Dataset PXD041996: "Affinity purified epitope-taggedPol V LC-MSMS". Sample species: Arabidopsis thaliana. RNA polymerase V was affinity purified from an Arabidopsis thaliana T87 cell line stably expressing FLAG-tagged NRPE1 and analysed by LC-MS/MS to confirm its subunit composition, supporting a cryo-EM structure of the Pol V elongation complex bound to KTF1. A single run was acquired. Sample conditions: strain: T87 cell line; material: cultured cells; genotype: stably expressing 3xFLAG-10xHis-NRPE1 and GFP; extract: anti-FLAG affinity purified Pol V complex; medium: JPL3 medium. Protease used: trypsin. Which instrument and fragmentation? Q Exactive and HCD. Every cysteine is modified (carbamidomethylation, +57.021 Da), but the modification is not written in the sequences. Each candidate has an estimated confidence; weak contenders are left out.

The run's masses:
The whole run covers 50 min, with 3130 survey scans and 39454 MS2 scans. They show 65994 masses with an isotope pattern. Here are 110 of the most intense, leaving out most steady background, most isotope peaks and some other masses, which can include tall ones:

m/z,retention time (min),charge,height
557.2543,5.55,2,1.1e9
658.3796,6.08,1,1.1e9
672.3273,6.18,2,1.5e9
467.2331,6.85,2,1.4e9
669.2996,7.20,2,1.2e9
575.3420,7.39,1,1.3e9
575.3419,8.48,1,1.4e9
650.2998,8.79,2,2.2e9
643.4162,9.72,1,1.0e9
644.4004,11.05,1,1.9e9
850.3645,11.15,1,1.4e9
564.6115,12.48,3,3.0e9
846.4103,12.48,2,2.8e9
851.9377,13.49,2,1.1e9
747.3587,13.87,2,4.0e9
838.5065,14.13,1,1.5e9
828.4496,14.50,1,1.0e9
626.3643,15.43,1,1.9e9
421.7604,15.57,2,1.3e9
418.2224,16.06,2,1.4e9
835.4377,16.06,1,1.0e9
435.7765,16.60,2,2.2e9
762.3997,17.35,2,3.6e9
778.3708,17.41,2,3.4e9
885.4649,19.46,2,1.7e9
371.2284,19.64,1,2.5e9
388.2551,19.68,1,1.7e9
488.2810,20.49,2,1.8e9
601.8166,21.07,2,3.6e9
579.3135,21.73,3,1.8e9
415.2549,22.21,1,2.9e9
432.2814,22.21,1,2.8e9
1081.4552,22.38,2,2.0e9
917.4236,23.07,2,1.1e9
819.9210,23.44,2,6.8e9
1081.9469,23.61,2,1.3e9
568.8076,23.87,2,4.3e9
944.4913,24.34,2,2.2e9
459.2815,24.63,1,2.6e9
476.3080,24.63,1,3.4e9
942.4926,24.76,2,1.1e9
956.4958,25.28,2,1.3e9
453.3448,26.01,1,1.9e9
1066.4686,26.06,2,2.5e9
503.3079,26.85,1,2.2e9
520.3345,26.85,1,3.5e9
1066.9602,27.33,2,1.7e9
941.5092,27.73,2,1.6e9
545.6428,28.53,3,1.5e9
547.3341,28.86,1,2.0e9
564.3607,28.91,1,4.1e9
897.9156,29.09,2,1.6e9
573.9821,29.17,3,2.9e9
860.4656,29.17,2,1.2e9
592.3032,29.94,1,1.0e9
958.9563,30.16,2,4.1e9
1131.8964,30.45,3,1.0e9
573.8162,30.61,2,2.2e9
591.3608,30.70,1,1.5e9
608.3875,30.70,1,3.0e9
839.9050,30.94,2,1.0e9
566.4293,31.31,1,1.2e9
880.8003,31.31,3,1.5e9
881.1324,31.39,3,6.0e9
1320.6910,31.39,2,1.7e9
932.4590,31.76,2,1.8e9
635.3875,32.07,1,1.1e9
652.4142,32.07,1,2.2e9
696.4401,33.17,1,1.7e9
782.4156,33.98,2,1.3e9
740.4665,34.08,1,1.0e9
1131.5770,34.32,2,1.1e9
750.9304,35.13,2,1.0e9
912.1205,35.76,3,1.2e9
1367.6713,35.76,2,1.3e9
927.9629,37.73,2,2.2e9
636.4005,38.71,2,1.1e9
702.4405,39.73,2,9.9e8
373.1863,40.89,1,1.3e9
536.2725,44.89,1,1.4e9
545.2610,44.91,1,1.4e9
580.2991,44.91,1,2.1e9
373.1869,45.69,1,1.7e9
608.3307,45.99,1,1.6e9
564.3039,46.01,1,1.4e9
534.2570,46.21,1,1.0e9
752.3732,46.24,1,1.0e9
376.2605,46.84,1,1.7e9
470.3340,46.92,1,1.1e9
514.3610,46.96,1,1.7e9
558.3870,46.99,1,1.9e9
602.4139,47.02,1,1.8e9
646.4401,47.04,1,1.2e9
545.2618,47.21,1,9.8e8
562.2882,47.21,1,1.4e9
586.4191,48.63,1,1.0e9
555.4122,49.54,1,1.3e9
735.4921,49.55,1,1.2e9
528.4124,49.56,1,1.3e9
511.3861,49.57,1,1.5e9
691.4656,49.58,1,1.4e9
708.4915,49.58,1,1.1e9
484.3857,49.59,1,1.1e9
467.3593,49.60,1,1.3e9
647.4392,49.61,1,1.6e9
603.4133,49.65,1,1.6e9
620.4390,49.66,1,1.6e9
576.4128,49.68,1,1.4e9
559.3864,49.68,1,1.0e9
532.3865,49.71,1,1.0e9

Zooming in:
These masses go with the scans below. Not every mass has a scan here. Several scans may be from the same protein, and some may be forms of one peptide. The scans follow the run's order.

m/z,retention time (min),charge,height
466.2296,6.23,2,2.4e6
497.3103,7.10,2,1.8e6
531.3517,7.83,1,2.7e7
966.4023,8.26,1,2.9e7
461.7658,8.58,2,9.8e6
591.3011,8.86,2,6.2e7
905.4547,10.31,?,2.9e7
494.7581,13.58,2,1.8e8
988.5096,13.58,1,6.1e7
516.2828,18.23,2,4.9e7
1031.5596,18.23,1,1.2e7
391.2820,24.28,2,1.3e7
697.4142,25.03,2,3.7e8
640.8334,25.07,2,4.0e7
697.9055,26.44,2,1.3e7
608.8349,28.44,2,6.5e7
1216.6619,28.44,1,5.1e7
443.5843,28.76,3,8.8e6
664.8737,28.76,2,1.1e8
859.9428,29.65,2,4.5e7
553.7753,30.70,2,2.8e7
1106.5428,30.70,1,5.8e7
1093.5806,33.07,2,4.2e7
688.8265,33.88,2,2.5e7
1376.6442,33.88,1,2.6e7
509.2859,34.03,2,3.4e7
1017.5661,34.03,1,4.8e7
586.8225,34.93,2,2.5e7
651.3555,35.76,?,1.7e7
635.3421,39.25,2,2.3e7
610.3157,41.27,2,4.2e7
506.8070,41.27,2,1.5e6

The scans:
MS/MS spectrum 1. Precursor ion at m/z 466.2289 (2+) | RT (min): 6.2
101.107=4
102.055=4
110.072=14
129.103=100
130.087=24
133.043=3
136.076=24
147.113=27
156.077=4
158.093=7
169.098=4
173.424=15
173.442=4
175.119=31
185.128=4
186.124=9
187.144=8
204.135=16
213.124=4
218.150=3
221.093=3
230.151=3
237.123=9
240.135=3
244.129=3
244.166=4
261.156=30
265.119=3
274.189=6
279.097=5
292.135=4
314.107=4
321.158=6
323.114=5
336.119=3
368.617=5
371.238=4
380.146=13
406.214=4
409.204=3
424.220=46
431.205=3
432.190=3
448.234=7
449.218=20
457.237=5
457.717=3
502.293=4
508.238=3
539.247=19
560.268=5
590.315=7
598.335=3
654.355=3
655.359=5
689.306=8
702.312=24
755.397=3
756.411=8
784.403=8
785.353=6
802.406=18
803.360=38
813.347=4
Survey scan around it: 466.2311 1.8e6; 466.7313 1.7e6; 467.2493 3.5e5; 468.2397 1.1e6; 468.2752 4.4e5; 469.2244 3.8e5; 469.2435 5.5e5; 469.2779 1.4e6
Plausible peptides:
#1 KTYDYGGK	very high
Protein: ATP synthase subunit beta-1, mitochondrial (At5g08670, P83483) (or a close relative)
Peaks accounted for:
mz,ion
101.107,a1
129.103,y1-H2O
130.087,y1-NH3
136.076,imm. Y
147.113,y1
186.124,y2-H2O
204.135,y2
213.124,b2-NH3
221.093,internal YG
230.151,b2
237.123,internal TY-CO
244.129,y3-NH3
261.156,y3
265.119,internal TY
279.097,internal YD
336.119,internal DYG
380.146,internal TYD
424.220,y4
457.717,parent-NH3^2+
508.238,b4
539.247,y5
702.312,y6
785.353,b7
803.360,y7

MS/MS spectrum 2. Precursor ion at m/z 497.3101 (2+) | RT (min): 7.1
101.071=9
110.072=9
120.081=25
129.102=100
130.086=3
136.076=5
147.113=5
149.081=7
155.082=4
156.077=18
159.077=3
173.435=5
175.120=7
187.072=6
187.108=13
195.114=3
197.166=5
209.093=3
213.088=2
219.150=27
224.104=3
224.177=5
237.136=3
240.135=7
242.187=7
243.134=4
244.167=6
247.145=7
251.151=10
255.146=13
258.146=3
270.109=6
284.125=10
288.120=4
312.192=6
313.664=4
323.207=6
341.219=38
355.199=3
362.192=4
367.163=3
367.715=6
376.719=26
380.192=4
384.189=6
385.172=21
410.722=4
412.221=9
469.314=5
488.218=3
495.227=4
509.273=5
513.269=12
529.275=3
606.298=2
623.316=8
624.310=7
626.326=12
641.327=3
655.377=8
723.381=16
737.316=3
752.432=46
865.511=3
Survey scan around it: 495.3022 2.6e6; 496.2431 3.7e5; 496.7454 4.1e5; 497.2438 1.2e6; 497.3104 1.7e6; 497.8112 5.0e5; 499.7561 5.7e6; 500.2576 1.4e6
Plausible peptides:
#1 KLPGEKPPK	very high
Protein: Ribosome biogenesis regulatory protein homolog (At2g37990, Q9SH88)
Peaks accounted for:
mz,ion
129.102,y1-H2O
130.086,y1-NH3
147.113,y1
224.177,b2-H2O
242.187,b2
244.167,y2
284.125,internal PGE
323.207,y3-H2O
341.219,y3
355.199,internal EKP
367.715,y7-H2O^2+
376.719,y7^2+
412.221,internal PGEK
469.314,y4
509.273,internal PGEKP
655.377,y6
752.432,y7
865.511,y8
Apparently also in the isolation window: DGPPPPEQR, charge 2, m/z 496.74; its peaks: y1 175.120, b3 270.109, b4 367.163, y4 529.275, y5 626.326, y6 723.381

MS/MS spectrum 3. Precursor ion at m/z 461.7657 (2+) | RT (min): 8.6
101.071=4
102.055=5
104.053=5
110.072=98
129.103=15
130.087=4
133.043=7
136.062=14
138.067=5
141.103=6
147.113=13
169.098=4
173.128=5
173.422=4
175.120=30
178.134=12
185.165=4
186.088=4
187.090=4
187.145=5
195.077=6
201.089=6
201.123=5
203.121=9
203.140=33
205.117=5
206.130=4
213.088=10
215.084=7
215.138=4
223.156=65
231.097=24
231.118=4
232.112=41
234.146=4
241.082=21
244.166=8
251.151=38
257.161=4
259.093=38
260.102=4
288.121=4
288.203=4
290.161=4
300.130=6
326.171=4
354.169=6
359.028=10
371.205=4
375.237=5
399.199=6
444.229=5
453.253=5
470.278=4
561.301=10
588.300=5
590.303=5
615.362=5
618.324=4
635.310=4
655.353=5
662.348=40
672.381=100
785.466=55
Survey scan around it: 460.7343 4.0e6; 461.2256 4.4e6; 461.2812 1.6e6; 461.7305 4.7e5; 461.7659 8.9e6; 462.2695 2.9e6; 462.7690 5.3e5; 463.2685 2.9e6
Plausible peptides:
#1 HLGQNVVR	high
Protein: ATP synthase subunit beta-1, mitochondrial (At5g08670, P83483) (or a close relative)
Peaks accounted for:
mz,ion
101.071,imm. Q
110.072,imm. H
175.120,y1
186.088,internal GQ
223.156,a2
251.151,b2
257.161,y2-NH3
290.161,b3-H2O
300.130,internal GQN
399.199,internal GQNV
453.253,parent-NH3^2+
470.278,y4-NH3
615.362,y5
655.353,y6-NH3
672.381,y6
785.466,y7

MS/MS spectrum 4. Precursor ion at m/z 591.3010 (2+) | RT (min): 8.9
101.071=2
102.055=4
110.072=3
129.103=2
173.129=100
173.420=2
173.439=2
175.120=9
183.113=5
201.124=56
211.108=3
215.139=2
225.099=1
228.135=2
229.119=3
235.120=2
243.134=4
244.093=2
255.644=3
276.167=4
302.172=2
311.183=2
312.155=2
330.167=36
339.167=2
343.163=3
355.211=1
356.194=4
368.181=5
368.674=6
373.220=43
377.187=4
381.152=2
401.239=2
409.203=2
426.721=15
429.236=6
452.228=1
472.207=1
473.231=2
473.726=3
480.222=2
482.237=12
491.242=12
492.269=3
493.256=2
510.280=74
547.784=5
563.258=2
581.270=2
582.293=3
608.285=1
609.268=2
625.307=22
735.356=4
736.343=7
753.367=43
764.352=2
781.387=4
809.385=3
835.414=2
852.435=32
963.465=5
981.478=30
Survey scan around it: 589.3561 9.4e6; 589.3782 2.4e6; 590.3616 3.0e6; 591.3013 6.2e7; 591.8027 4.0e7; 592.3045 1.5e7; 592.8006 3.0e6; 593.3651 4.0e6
Plausible peptides:
#1 SLEVQDHPTR	very high
Protein: ATP synthase subunit beta-1, mitochondrial (At5g08670, P83483) (or a close relative)
Peaks accounted for:
mz,ion
101.071,imm. Q
102.055,imm. E
110.072,imm. H
173.129,a2
175.120,y1
183.113,b2-H2O
201.124,b2
211.108,internal EV-H2O
215.139,internal LE-CO
228.135,internal VQ
229.119,internal EV
235.120,internal HP
243.134,internal LE
244.093,internal QD
276.167,y2
302.172,a3
312.155,b3-H2O
330.167,b3
343.163,internal VQD
355.211,y3-H2O
356.194,y3-NH3
368.181,y6-H2O^2+
368.674,y6-NH3^2+
373.220,y3
377.187,y6^2+
381.152,internal QDH
401.239,a4
426.721,y7^2+
429.236,b4
472.207,internal EVQD
480.222,internal VQDH
482.237,y8-H2O^2+
491.242,y8^2+
492.269,y4-H2O
493.256,y4-NH3
510.280,y4
547.784,y9^2+
582.293,parent-H2O^2+
608.285,y5-NH3
625.307,y5
735.356,y6-H2O
736.343,y6-NH3
753.367,y6
781.387,a7
809.385,b7
835.414,y7-NH3
852.435,y7
963.465,y8-H2O
981.478,y8

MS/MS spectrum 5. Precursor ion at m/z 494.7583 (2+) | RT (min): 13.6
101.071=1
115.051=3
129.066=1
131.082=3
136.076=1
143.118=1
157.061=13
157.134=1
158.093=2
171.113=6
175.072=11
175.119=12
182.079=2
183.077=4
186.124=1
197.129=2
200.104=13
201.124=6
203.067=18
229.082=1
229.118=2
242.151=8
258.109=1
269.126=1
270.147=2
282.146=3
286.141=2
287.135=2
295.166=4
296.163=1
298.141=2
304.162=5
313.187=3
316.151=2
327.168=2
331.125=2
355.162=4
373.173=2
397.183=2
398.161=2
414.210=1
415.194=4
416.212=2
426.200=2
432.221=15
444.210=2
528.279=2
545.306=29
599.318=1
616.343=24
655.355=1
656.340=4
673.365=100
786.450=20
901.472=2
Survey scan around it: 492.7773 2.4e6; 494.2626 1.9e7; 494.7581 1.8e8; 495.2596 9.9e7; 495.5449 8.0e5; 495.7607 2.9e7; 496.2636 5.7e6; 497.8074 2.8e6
Plausible peptides:
#1 SDLGALQER	very high
Protein: ATP synthase subunit beta-1, mitochondrial (At5g08670, P83483) (or a close relative)
Peaks accounted for:
mz,ion
101.071,imm. Q
129.066,internal GA
143.118,internal LG-CO
158.093,y1-NH3
171.113,internal LG
175.072,a2
175.119,y1
201.124,internal DL-CO
203.067,b2
229.118,internal DL
242.151,internal LQ
258.109,internal QE
286.141,internal DLG
287.135,y2-NH3
298.141,b3-H2O
304.162,y2
313.187,internal ALQ
316.151,b3
355.162,b4-H2O
373.173,b4
414.210,y3-H2O
415.194,y3-NH3
416.212,a5
426.200,b5-H2O
432.221,y3
444.210,b5
528.279,y4-NH3
545.306,y4
599.318,y5-NH3
616.343,y5
655.355,y6-H2O
656.340,y6-NH3
673.365,y6
786.450,y7
901.472,y8

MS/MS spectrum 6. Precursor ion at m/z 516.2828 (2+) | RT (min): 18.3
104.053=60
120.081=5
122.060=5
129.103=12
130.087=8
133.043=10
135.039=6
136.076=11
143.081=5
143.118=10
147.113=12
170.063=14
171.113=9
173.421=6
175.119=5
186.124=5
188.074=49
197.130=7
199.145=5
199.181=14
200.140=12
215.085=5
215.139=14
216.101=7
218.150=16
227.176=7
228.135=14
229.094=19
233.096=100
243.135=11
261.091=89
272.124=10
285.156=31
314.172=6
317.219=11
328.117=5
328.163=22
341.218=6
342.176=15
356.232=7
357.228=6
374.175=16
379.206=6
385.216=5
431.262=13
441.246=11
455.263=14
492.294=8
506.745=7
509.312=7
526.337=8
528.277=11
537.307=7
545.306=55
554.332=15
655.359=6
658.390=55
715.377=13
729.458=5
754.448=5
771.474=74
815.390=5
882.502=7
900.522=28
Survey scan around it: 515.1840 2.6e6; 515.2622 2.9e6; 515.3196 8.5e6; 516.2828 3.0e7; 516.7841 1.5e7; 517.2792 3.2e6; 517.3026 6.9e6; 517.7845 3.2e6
Plausible peptides:
#1 MELINNVAK	very high
Protein: ATP synthase subunit beta-1, mitochondrial (At5g08670, P83483) (or a close relative)
Peaks accounted for:
mz,ion
104.053,imm. M
129.103,y1-H2O
130.087,y1-NH3
143.118,internal VA-CO
147.113,y1
171.113,internal VA
199.181,internal LI-CO
200.140,y2-H2O
215.139,internal EL-CO
218.150,y2
227.176,internal LI
228.135,internal IN
229.094,internal NN
233.096,a2
243.135,internal EL
261.091,b2
285.156,internal NVA
317.219,y3
328.163,internal NNV
341.218,internal LIN
342.176,internal INN
374.175,b3
431.262,y4
441.246,internal INNV
455.263,internal LINN
528.277,y5-NH3
545.306,y5
658.390,y6
754.448,y7-NH3
771.474,y7
882.502,y8-H2O
900.522,y8

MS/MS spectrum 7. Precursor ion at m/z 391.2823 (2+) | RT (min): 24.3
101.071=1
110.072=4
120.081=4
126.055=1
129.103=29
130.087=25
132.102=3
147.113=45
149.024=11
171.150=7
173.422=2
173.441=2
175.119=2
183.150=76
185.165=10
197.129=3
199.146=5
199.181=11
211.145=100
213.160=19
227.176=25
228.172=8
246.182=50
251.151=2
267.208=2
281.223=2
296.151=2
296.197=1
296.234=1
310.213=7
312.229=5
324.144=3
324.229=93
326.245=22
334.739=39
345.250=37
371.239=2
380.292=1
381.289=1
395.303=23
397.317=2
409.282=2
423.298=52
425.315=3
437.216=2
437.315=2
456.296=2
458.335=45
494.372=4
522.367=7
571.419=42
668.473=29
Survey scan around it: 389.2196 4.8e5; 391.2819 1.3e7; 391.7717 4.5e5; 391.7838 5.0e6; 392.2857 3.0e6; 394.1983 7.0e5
Plausible peptides:
#1 IPLIVVK	very high
Protein: Arginine--tRNA ligase, cytoplasmic (At1g66530, Q9C713)
Peaks accounted for:
mz,ion
129.103,y1-H2O
130.087,y1-NH3
147.113,y1
171.150,internal VV-CO
183.150,a2
185.165,internal IV-CO
199.146,internal VV
199.181,internal LI-CO
211.145,b2
213.160,internal IV
227.176,internal LI
228.172,y2-H2O
246.182,y2
296.234,a3
312.229,internal IVV
324.229,b3
326.245,internal LIV
334.739,y6^2+
345.250,y3
423.298,internal PLIV
425.315,internal LIVV
437.315,b4
458.335,y4
522.367,internal PLIVV
571.419,y5
668.473,y6

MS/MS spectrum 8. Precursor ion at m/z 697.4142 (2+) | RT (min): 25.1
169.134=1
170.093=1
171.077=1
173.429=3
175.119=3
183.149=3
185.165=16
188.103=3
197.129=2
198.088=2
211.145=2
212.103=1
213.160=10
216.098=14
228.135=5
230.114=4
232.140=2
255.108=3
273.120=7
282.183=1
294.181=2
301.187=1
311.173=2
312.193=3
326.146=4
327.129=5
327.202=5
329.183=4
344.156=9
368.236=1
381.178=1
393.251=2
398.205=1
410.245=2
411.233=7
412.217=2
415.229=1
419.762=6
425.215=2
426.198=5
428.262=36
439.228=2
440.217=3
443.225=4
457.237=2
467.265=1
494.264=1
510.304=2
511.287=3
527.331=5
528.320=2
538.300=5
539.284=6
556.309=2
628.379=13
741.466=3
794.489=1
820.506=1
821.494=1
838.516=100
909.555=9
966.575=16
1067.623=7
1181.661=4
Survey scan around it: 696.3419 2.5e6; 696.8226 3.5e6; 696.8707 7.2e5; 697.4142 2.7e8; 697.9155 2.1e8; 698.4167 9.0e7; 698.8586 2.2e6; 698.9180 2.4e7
Plausible peptides:
#1 VLNTGAPITVPVGR	very high
Protein: ATP synthase subunit beta-1, mitochondrial (At5g08670, P83483) (or a close relative)
Peaks accounted for:
mz,ion
169.134,internal VP-CO
175.119,y1
183.149,internal PI-CO
185.165,a2
188.103,internal NT-CO
197.129,internal VP
198.088,internal NT-H2O
211.145,internal PI
212.103,internal TGA-H2O
213.160,b2
216.098,internal NT
228.135,internal LN
230.114,internal TGA
232.140,y2
255.108,internal NTG-H2O
273.120,internal NTG
282.183,internal API
294.181,internal PIT-H2O
311.173,internal LNT-H2O
312.193,internal PIT
327.202,b3
329.183,internal LNT
344.156,internal NTGA
410.245,b4-H2O
411.233,y4-NH3
419.762,y8^2+
428.262,y4
467.265,b5-H2O
510.304,y5-NH3
527.331,y5
538.300,b6-H2O
539.284,b6-NH3
556.309,b6
628.379,y6
741.466,y7
820.506,y8-H2O
821.494,y8-NH3
838.516,y8
909.555,y9
1067.623,y11
1181.661,y12

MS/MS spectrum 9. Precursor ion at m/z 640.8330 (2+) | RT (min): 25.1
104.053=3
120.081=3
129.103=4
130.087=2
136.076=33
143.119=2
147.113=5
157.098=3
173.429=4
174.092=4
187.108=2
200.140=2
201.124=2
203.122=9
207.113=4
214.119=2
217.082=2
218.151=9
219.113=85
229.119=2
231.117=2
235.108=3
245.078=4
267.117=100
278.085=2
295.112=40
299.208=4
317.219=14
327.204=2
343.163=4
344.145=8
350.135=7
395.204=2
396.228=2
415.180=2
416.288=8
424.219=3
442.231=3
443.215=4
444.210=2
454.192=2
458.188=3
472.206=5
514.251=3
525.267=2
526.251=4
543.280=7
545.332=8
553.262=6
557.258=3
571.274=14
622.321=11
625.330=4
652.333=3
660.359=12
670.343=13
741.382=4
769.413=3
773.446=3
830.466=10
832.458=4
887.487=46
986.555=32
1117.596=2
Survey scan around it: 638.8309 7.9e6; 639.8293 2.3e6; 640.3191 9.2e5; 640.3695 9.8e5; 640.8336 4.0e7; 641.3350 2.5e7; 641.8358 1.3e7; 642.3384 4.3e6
Plausible peptides:
#1 YMVGGIDEVVAK	very high
Protein: ATP synthase subunit beta-1, mitochondrial (At5g08670, P83483) (or a close relative)
Peaks accounted for:
mz,ion
104.053,imm. M
129.103,y1-H2O
130.087,y1-NH3
136.076,imm. Y
147.113,y1
157.098,internal VG
200.140,y2-H2O
201.124,y2-NH3
203.122,internal MV-CO
214.119,internal VGG
217.082,internal DE-CO
218.151,y2
229.119,internal ID
231.117,internal MV
245.078,internal DE
267.117,a2
295.112,b2
299.208,y3-H2O
317.219,y3
327.204,internal VGGI
343.163,internal GGID
344.145,internal DEV
416.288,y4
443.215,internal DEVV
545.332,y5
660.359,y6
773.446,y7
830.466,y8
887.487,y9
986.555,y10
1117.596,y11

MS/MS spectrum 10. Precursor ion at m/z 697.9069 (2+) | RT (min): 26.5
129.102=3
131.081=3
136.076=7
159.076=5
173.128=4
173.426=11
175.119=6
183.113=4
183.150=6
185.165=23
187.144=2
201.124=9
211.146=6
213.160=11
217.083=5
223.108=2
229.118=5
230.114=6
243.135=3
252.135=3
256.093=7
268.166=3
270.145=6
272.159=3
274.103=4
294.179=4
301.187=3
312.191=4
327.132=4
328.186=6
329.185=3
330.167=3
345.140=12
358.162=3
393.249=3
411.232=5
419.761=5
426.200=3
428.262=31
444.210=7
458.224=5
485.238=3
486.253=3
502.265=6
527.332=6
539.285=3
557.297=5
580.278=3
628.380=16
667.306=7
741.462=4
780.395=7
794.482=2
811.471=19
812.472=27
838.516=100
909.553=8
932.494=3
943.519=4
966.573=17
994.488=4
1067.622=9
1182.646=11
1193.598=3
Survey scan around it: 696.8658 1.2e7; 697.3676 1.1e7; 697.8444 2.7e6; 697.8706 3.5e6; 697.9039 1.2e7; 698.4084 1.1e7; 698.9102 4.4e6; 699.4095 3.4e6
Relative to scan 8, the neutral mass is about 0.99 Da heavier. Recurring here: that scan's y4, y5, y6, y7, y8, y8^2+, y9 and y11. Shifted by that mass: that scan's b3 to 328.186, b6 to 557.297, y12 to 1182.646.
Plausible peptides:
#1 VLN(deam)TGAPITVPVGR	very high
Protein: ATP synthase subunit beta-1, mitochondrial (At5g08670, P83483) (or a close relative)
Peaks accounted for:
mz,ion
131.081,internal TG-CO
159.076,internal TG
173.128,internal TV-CO
175.119,y1
183.113,internal TV-H2O
183.150,internal PI-CO
185.165,a2
201.124,internal TV
211.146,internal PI
213.160,b2
217.083,internal N(deam)T
229.118,internal LN(deam)
230.114,internal TGA
256.093,internal N(deam)TG-H2O
274.103,internal N(deam)TG
294.179,internal PIT-H2O
312.191,internal PIT
328.186,b3
330.167,internal LN(deam)T
345.140,internal N(deam)TGA
411.232,y4-NH3
419.761,y8^2+
428.262,y4
486.253,b5
527.332,y5
539.285,b6-H2O
557.297,b6
628.380,y6
741.462,y7
838.516,y8
909.553,y9
966.573,y10
1067.622,y11
1182.646,y12

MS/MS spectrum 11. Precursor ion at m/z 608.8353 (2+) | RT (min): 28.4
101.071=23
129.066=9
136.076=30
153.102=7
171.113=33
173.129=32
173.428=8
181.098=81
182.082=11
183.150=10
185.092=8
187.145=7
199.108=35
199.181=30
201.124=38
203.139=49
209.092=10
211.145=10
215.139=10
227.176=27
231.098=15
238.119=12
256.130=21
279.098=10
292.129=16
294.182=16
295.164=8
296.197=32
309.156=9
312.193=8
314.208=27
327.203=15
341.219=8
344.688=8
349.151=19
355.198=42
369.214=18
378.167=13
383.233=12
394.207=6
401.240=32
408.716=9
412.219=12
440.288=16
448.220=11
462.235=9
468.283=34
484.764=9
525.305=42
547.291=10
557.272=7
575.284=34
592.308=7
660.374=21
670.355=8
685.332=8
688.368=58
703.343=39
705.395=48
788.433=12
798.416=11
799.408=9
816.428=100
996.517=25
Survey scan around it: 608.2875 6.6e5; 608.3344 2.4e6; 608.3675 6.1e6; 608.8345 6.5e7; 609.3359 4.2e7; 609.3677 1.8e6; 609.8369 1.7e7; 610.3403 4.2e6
Plausible peptides:
#1 IPSAVGYQPTLA	very high
Protein: ATP synthase subunit beta-1, mitochondrial (At5g08670, P83483) (or a close relative)
Peaks accounted for:
mz,ion
101.071,imm. Q
136.076,imm. Y
183.150,a2
203.139,y2
211.145,b2
238.119,internal PSA-H2O
256.130,internal PSA
294.182,internal PTL-H2O
312.193,internal PTL
341.219,a4
349.151,internal GYQ
355.198,internal PSAV
369.214,b4
383.233,y4-H2O
401.240,y4
412.219,internal PSAVG
440.288,a5
448.220,internal VGYQ
468.283,b5
525.305,b6
575.284,internal PSAVGY
660.374,a7
670.355,b7-H2O
688.368,b7
788.433,a8
798.416,b8-H2O
799.408,b8-NH3
816.428,b8
996.517,b10-H2O

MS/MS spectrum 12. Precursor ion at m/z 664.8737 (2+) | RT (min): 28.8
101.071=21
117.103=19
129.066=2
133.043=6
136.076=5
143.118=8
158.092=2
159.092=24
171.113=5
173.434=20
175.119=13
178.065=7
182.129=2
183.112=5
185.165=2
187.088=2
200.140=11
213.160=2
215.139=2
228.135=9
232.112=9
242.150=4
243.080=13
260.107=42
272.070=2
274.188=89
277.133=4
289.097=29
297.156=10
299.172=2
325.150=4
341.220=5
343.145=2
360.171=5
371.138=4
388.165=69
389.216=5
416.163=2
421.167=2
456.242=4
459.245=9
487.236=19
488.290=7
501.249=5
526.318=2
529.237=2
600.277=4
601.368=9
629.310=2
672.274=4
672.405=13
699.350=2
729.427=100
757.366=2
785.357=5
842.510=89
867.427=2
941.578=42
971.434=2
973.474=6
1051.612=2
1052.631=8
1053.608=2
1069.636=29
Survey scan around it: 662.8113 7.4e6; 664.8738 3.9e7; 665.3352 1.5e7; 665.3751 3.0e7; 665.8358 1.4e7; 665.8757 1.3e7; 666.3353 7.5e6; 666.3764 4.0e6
Plausible peptides:
#1 VCQVIGAIVDVR	very high
Protein: ATP synthase subunit beta-1, mitochondrial (At5g08670, P83483) (or a close relative)
Peaks accounted for:
mz,ion
101.071,imm. Q
129.066,internal GA
133.043,imm. C(cam)
143.118,internal IG-CO
158.092,y1-NH3
171.113,internal IG
175.119,y1
185.165,internal VI-CO
200.140,internal QV-CO
213.160,internal VI
228.135,internal QV
232.112,a2
242.150,internal IGA
260.107,b2
274.188,y2
289.097,internal CQ
341.220,internal QVI
360.171,a3
371.138,b3-NH3
388.165,b3
389.216,y3
487.236,b4
501.249,internal CQVI
526.318,y10-H2O^2+
601.368,y5
672.405,y6
729.427,y7
842.510,y8
941.578,y9
1069.636,y10

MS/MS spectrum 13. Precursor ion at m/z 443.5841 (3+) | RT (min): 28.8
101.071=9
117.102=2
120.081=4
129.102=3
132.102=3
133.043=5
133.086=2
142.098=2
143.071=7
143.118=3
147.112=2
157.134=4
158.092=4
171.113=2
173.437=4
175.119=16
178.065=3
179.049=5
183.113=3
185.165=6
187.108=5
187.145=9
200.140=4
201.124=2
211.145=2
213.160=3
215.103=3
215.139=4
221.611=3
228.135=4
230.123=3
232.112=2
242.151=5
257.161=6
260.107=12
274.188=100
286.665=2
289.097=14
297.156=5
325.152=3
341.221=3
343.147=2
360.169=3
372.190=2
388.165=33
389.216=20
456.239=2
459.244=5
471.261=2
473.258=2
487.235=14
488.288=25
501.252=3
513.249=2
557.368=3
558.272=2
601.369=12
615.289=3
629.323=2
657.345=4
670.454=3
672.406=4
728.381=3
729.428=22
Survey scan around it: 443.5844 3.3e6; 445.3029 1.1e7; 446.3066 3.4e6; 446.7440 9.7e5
Same neutral mass as scan 12, in a different charge state and at about the same time. Shared peaks include that scan's b3, b4, y1, y2, y3, y5, y6 and y7.
Plausible peptides:
#1 VCQVIGAIVDVR	very high
Protein: ATP synthase subunit beta-1, mitochondrial (At5g08670, P83483) (or a close relative)
Peaks accounted for:
mz,ion
101.071,imm. Q
133.043,imm. C(cam)
143.118,internal IG-CO
158.092,y1-NH3
171.113,internal IG
175.119,y1
185.165,internal VI-CO
187.108,internal VD-CO
200.140,internal QV-CO
213.160,internal VI
215.103,internal VD
228.135,internal QV
232.112,a2
242.151,internal IGA
257.161,y2-NH3
260.107,b2
274.188,y2
289.097,internal CQ
341.221,internal QVI
360.169,a3
372.190,y3-NH3
388.165,b3
389.216,y3
471.261,y4-NH3
487.235,b4
488.288,y4
501.252,internal CQVI
601.369,y5
657.345,b6
672.406,y6
728.381,b7
729.428,y7

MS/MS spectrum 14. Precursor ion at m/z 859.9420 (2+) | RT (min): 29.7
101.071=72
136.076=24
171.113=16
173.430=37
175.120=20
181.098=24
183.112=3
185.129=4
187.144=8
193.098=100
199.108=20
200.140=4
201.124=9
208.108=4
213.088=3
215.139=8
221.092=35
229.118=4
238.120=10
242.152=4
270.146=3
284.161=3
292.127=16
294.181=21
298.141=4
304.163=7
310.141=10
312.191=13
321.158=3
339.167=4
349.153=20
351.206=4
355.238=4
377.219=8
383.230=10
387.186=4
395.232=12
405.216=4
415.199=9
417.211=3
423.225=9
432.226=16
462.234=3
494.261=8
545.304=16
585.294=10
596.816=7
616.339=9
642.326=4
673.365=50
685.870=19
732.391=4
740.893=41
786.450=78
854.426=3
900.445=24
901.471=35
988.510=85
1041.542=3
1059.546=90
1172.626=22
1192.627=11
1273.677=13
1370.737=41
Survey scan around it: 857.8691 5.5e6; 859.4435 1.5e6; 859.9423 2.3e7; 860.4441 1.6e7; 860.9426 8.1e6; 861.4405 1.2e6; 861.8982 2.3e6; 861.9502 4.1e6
Against scan 5, this peptide measures about 730.37 Da heavier. The peaks in common include scan 5's y1, y2, y3, y4, y5, y6, y7 and y8.
Plausible peptides:
#1 GYQPTLASDLGALQER	very high
Protein: ATP synthase subunit beta-1, mitochondrial (At5g08670, P83483) (or a close relative)
Peaks accounted for:
mz,ion
101.071,imm. Q
136.076,imm. Y
171.113,internal LG
175.120,y1
181.098,internal PT-H2O
185.129,internal LA
187.144,internal TL-CO
193.098,a2
199.108,internal PT
201.124,internal DL-CO
215.139,internal TL
221.092,b2
229.118,internal DL
242.152,internal LQ
292.127,internal YQ
294.181,internal PTL-H2O
304.163,y2
312.191,internal PTL
321.158,a3
349.153,b3
383.230,internal PTLA
387.186,internal LASD
415.199,y3-NH3
432.226,y3
545.304,y4
585.294,internal PTLASD
616.339,y5
642.326,b6-H2O
673.365,y6
685.870,y13^2+
740.893,y14-H2O^2+
786.450,y7
901.471,y8
988.510,y9
1041.542,y10-H2O
1059.546,y10
1172.626,y11
1273.677,y12
1370.737,y13

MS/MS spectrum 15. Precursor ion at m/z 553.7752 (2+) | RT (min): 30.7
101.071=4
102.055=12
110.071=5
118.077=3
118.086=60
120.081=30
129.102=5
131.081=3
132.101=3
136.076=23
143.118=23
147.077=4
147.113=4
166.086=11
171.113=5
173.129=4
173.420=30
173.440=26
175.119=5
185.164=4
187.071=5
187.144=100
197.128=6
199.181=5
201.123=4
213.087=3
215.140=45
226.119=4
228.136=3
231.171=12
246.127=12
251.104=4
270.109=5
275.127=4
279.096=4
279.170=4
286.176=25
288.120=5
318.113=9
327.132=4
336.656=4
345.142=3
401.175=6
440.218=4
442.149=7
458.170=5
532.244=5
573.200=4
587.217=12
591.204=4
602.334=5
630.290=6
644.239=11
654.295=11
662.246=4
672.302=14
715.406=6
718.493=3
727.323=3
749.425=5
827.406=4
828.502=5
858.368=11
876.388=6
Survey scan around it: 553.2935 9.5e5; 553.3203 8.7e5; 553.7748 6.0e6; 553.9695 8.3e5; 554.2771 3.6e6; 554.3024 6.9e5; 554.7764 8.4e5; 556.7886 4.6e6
Plausible peptides:
#1 TIAMDGTEGLV	very high
Protein: ATP synthase subunit beta-1, mitochondrial (At5g08670, P83483) (or a close relative)
Peaks accounted for:
mz,ion
102.055,imm. E
118.086,y1
143.118,internal GL-CO
171.113,internal GL
187.071,internal EG
187.144,a2
197.128,b2-H2O
215.140,b2
231.171,y2
270.109,internal GTE-H2O
286.176,b3
288.120,internal GTE
318.113,internal AMD
345.142,internal GTEG
532.244,b5
672.302,b7-H2O
858.368,b9-H2O

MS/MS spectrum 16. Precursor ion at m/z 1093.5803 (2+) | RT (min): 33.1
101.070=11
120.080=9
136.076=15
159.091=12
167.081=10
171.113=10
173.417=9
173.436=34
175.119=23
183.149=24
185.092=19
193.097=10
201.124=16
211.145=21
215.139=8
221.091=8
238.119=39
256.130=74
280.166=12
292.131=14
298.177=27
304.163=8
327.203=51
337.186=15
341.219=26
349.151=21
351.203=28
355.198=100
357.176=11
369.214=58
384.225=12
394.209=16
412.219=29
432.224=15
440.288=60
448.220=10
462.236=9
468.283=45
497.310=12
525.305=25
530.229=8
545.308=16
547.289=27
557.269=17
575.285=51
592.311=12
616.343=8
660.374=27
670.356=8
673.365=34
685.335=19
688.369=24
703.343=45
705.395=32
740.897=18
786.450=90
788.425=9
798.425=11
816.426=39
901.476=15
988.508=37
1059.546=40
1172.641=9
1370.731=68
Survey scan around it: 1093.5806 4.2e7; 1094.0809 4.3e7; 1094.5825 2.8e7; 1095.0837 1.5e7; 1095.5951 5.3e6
Compared with scan 14, this peptide measures about 467.28 Da heavier. Recurring here: that scan's y4, y5, y6, y7, y8, y9, y10 and y13. Moved by the same mass: scan 14's b2 to 688.369 (b7 here), b3 to 816.426 (b8 here).
Plausible peptides:
#1 IPSAVGYQPTLASDLGALQER	very high
Protein: ATP synthase subunit beta-1, mitochondrial (At5g08670, P83483) (or a close relative)
Peaks accounted for:
mz,ion
101.070,imm. Q
136.076,imm. Y
167.081,internal PS-H2O
171.113,internal AV
175.119,y1
183.149,a2
185.092,internal PS
193.097,internal GY-CO
211.145,b2
215.139,internal TL
221.091,internal GY
238.119,internal PSA-H2O
256.130,internal PSA
280.166,b3-H2O
292.131,internal YQ
298.177,b3
304.163,y2
341.219,a4
349.151,internal GYQ
351.203,b4-H2O
355.198,internal PSAV
357.176,internal DLGA
369.214,b4
412.219,internal PSAVG
432.224,y3
440.288,a5
448.220,internal VGYQ
468.283,b5
497.310,a6
525.305,b6
545.308,y4
575.285,internal PSAVGY
616.343,y5
660.374,a7
670.356,b7-H2O
673.365,y6
688.369,b7
740.897,y14-H2O^2+
786.450,y7
816.426,b8
901.476,y8
988.508,y9
1059.546,y10
1370.731,y13

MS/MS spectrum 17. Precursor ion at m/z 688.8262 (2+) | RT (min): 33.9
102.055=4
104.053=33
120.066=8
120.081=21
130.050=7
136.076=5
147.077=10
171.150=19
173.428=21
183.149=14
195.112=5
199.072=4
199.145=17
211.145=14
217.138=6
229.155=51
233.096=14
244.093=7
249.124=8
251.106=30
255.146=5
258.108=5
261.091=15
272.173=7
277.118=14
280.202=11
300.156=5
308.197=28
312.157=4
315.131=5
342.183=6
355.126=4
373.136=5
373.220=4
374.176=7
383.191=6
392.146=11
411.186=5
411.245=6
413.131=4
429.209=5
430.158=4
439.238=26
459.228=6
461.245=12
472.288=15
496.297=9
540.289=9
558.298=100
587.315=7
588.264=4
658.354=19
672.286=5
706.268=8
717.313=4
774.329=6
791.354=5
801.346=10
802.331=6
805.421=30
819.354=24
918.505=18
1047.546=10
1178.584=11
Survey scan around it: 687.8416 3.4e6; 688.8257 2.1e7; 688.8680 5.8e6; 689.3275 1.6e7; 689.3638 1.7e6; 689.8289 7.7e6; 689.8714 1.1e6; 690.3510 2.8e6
Plausible peptides:
#1 FEDQEGLPPIMT	very high
Protein: ATP synthase subunit beta-1, mitochondrial (At5g08670, P83483) (or a close relative)
Peaks accounted for:
mz,ion
102.055,y1-H2O
104.053,imm. M
120.066,y1
120.081,imm. F
233.096,y2-H2O
249.124,a2
251.106,y2
277.118,b2
300.156,internal EGL
308.197,internal LPP
315.131,internal QEG
342.183,internal PIM
355.126,internal EDQ-H2O
373.136,internal EDQ
392.146,b3
430.158,internal DQEG
439.238,internal PPIM
461.245,y4
540.289,y5-H2O
558.298,y5
706.268,b6
791.354,a7
801.346,b7-H2O
802.331,b7-NH3
819.354,b7

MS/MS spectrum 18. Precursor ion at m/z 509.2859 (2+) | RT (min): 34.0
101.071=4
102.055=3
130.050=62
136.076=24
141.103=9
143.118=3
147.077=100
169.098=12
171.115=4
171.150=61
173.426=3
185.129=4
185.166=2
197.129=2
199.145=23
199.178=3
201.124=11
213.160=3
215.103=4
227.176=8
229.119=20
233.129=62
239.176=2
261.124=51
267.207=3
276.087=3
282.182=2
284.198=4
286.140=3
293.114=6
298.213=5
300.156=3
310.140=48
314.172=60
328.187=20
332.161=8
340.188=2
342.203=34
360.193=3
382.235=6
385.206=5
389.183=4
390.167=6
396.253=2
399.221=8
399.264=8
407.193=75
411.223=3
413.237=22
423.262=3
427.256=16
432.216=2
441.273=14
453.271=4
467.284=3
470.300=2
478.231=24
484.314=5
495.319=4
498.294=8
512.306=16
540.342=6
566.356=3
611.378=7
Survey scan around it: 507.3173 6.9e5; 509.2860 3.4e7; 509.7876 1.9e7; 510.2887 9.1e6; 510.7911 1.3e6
Plausible peptides:
#1 VVDLLAPYQ	very high
Protein: ATP synthase subunit beta-1, mitochondrial (At5g08670, P83483) (or a close relative)
Peaks accounted for:
mz,ion
101.071,imm. Q
130.050,y1-NH3
136.076,imm. Y
141.103,internal AP-CO
147.077,y1
169.098,internal AP
171.150,a2
185.129,internal LA
199.145,b2
201.124,internal DL-CO
215.103,internal VD
227.176,internal LL
229.119,internal DL
233.129,internal PY-CO
261.124,internal PY
282.182,internal LAP
293.114,y2-NH3
298.213,internal LLA
310.140,y2
314.172,b3
328.187,internal VDL
332.161,internal APY
342.203,internal DLL
389.183,y3-H2O
390.167,y3-NH3
399.264,a4
407.193,y3
427.256,b4
441.273,internal VDLL
478.231,y4
540.342,b5
611.378,b6

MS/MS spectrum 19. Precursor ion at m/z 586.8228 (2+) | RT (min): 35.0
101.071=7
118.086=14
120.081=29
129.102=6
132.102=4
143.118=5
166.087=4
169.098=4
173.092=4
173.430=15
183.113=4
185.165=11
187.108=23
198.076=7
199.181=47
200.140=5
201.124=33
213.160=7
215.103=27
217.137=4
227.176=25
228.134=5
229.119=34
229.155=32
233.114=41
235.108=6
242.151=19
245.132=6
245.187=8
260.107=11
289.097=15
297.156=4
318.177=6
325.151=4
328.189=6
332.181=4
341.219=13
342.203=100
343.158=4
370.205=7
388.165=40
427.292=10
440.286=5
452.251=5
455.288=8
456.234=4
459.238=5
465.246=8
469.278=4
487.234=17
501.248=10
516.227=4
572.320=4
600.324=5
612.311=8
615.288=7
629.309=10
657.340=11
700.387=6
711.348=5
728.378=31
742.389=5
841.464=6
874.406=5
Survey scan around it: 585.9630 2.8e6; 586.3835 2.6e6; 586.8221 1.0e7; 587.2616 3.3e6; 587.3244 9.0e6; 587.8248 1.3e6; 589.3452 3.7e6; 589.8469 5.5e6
Compared with scan 13, this peptide measures about 156.10 Da lighter. The peaks in common include that scan's b2, b3, b4, b6 and b7. Shifted by that mass: scan 13's y2 to 118.086 (y1 here), y3 to 233.114 (y2 here), y4 to 332.181 (y3 here).
Plausible peptides:
#1 VCQVIGAIVDV	very high
Protein: ATP synthase subunit beta-1, mitochondrial (At5g08670, P83483) (or a close relative)
Peaks accounted for:
mz,ion
101.071,imm. Q
118.086,y1
215.103,y2-H2O
233.114,y2
242.151,internal IGA
260.107,b2
328.189,internal IVD
332.181,y3
341.219,internal QVI
388.165,b3
459.238,a4
487.234,b4
501.248,internal CQVI
572.320,a5
600.324,b5
657.340,b6
700.387,a7
711.348,b7-NH3
728.378,b7
841.464,b8

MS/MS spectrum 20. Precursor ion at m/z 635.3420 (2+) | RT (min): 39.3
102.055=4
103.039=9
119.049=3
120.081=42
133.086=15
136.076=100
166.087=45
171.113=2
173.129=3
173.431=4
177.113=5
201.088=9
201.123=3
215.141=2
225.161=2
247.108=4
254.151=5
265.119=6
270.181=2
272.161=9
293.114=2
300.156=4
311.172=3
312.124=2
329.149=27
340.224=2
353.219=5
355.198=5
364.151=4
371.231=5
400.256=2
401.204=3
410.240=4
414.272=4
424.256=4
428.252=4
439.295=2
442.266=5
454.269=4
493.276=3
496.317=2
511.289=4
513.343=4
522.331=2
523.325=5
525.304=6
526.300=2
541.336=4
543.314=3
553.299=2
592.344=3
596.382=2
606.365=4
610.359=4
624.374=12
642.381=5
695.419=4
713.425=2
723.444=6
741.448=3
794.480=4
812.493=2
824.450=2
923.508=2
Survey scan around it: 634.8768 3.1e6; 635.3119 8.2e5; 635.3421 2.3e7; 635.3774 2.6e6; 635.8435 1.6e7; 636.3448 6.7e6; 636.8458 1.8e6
Plausible peptides:
#1 VGLTGLTVAEYF	very high
Protein: ATP synthase subunit beta-1, mitochondrial (At5g08670, P83483) (or a close relative)
Peaks accounted for:
mz,ion
102.055,imm. E
120.081,imm. F
136.076,imm. Y
166.087,y1
171.113,internal GL
173.129,internal TV-CO
201.088,internal AE
201.123,internal TV
215.141,internal LT
254.151,internal GLT-H2O
265.119,internal EY-CO
270.181,b3
272.161,internal GLT
293.114,internal EY
300.156,internal VAE
329.149,y2
353.219,b4-H2O
364.151,internal AEY
371.231,b4
400.256,a5
401.204,internal TVAE
410.240,b5-H2O
428.252,b5
513.343,a6
523.325,b6-H2O
541.336,b6
624.374,b7-H2O
642.381,b7
723.444,b8-H2O
741.448,b8
794.480,b9-H2O
812.493,b9
923.508,b10-H2O

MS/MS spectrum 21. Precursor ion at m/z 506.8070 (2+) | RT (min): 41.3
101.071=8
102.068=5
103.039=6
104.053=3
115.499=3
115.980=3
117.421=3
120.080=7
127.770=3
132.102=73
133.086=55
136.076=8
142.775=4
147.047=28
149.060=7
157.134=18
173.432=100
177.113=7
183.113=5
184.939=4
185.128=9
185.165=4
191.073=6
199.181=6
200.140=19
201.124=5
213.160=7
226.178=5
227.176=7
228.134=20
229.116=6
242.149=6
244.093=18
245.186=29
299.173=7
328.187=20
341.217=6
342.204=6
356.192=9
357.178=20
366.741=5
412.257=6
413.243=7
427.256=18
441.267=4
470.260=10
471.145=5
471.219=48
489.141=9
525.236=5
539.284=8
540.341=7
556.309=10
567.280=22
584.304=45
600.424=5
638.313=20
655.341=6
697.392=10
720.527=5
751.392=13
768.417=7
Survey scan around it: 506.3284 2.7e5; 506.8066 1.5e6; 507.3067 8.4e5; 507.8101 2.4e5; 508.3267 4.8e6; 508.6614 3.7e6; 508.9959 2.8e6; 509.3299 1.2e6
Plausible peptides:
#1 NLQDIIAIL	very high
Protein: ATP synthase subunit beta-1, mitochondrial (At5g08670, P83483) (or a close relative)
Peaks accounted for:
mz,ion
101.071,imm. Q
132.102,y1
200.140,a2
227.176,y2-H2O
228.134,b2
245.186,y2
342.204,internal DII
356.192,b3
357.178,internal LQD
470.260,internal LQDI
471.219,b4
556.309,a5
567.280,b5-NH3
584.304,b5
697.392,b6
751.392,b7-NH3
768.417,b7

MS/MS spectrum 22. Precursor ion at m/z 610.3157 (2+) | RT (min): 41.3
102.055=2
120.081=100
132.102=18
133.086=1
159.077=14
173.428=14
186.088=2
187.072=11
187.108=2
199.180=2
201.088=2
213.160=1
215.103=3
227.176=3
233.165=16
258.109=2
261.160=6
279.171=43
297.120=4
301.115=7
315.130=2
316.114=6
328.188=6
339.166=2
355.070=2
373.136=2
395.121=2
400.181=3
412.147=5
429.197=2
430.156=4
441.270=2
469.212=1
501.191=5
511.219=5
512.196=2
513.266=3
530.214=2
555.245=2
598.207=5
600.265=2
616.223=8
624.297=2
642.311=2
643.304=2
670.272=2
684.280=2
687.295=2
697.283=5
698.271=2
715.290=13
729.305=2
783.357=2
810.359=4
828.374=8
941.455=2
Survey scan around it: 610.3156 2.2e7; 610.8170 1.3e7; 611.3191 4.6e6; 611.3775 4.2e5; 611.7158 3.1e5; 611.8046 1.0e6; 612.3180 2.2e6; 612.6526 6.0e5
Plausible peptides:
#1 DAEGQDVLLFI	very high
Protein: ATP synthase subunit beta-1, mitochondrial (At5g08670, P83483) (or a close relative)
Peaks accounted for:
mz,ion
102.055,imm. E
120.081,imm. F
132.102,y1
159.077,a2
186.088,internal GQ
187.072,b2
187.108,internal DV-CO
199.180,internal LL-CO
201.088,internal AE
213.160,internal VL
215.103,internal DV
227.176,internal LL
258.109,internal AEG
261.160,y2-H2O
279.171,y2
297.120,internal EGQ-H2O
301.115,internal GQD
315.130,internal EGQ
316.114,b3
328.188,internal DVL
373.136,b4
400.181,internal GQDV
430.156,internal EGQD
441.270,internal DVLL
501.191,b5
598.207,b6-H2O
616.223,b6
687.295,a7
697.283,b7-H2O
715.290,b7
810.359,b8-H2O
828.374,b8
941.455,b9

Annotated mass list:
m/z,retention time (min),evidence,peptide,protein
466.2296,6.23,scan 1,KTYDYGGK,At5g08670 (or a close relative)
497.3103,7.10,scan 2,KLPGEKPPK,At2g37990
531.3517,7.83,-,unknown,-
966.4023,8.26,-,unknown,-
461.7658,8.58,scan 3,HLGQNVVR,At5g08670 (or a close relative)
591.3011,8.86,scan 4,SLEVQDHPTR,At5g08670 (or a close relative)
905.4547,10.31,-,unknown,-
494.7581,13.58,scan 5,SDLGALQER,At5g08670 (or a close relative)
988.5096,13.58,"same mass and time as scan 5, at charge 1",SDLGALQER,At5g08670 (or a close relative)
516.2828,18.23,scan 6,MELINNVAK,At5g08670 (or a close relative)
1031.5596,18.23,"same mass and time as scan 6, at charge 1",MELINNVAK,At5g08670 (or a close relative)
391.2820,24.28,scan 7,IPLIVVK,At1g66530
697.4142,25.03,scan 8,VLNTGAPITVPVGR,At5g08670 (or a close relative)
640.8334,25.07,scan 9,YMVGGIDEVVAK,At5g08670 (or a close relative)
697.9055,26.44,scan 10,VLN(deam)TGAPITVPVGR,At5g08670 (or a close relative)
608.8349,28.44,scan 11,IPSAVGYQPTLA,At5g08670 (or a close relative)
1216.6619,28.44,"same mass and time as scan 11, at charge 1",IPSAVGYQPTLA,At5g08670 (or a close relative)
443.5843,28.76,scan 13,VCQVIGAIVDVR,At5g08670 (or a close relative)
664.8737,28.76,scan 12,VCQVIGAIVDVR,At5g08670 (or a close relative)
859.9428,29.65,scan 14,GYQPTLASDLGALQER,At5g08670 (or a close relative)
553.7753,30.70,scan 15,TIAMDGTEGLV,At5g08670 (or a close relative)
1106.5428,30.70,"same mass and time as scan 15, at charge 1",TIAMDGTEGLV,At5g08670 (or a close relative)
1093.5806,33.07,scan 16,IPSAVGYQPTLASDLGALQER,At5g08670 (or a close relative)
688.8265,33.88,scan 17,FEDQEGLPPIMT,At5g08670 (or a close relative)
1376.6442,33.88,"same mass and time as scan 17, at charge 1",FEDQEGLPPIMT,At5g08670 (or a close relative)
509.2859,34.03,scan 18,VVDLLAPYQ,At5g08670 (or a close relative)
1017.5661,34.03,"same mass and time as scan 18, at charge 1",VVDLLAPYQ,At5g08670 (or a close relative)
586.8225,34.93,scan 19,VCQVIGAIVDV,At5g08670 (or a close relative)
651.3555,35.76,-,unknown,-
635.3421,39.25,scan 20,VGLTGLTVAEYF,At5g08670 (or a close relative)
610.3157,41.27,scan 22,DAEGQDVLLFI,At5g08670 (or a close relative)
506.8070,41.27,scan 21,NLQDIIAIL,At5g08670 (or a close relative)

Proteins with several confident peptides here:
- Scans 1, 3, 4, 5, 6, 8, 9, 10, 11, 12, 13, 14, 15, 16, 17, 18, 19, 20, 21 and 22: 18 peptides of ATP synthase subunit beta-1, mitochondrial (At5g08670, P83483). These scans cover residues 73-80, 86-119, 127-145, 150-163, 214-222, 242-250, 309-320, 322-332, 352-372, 460-468 and 535-546 of its 556 residues. Each could also come from a close relative.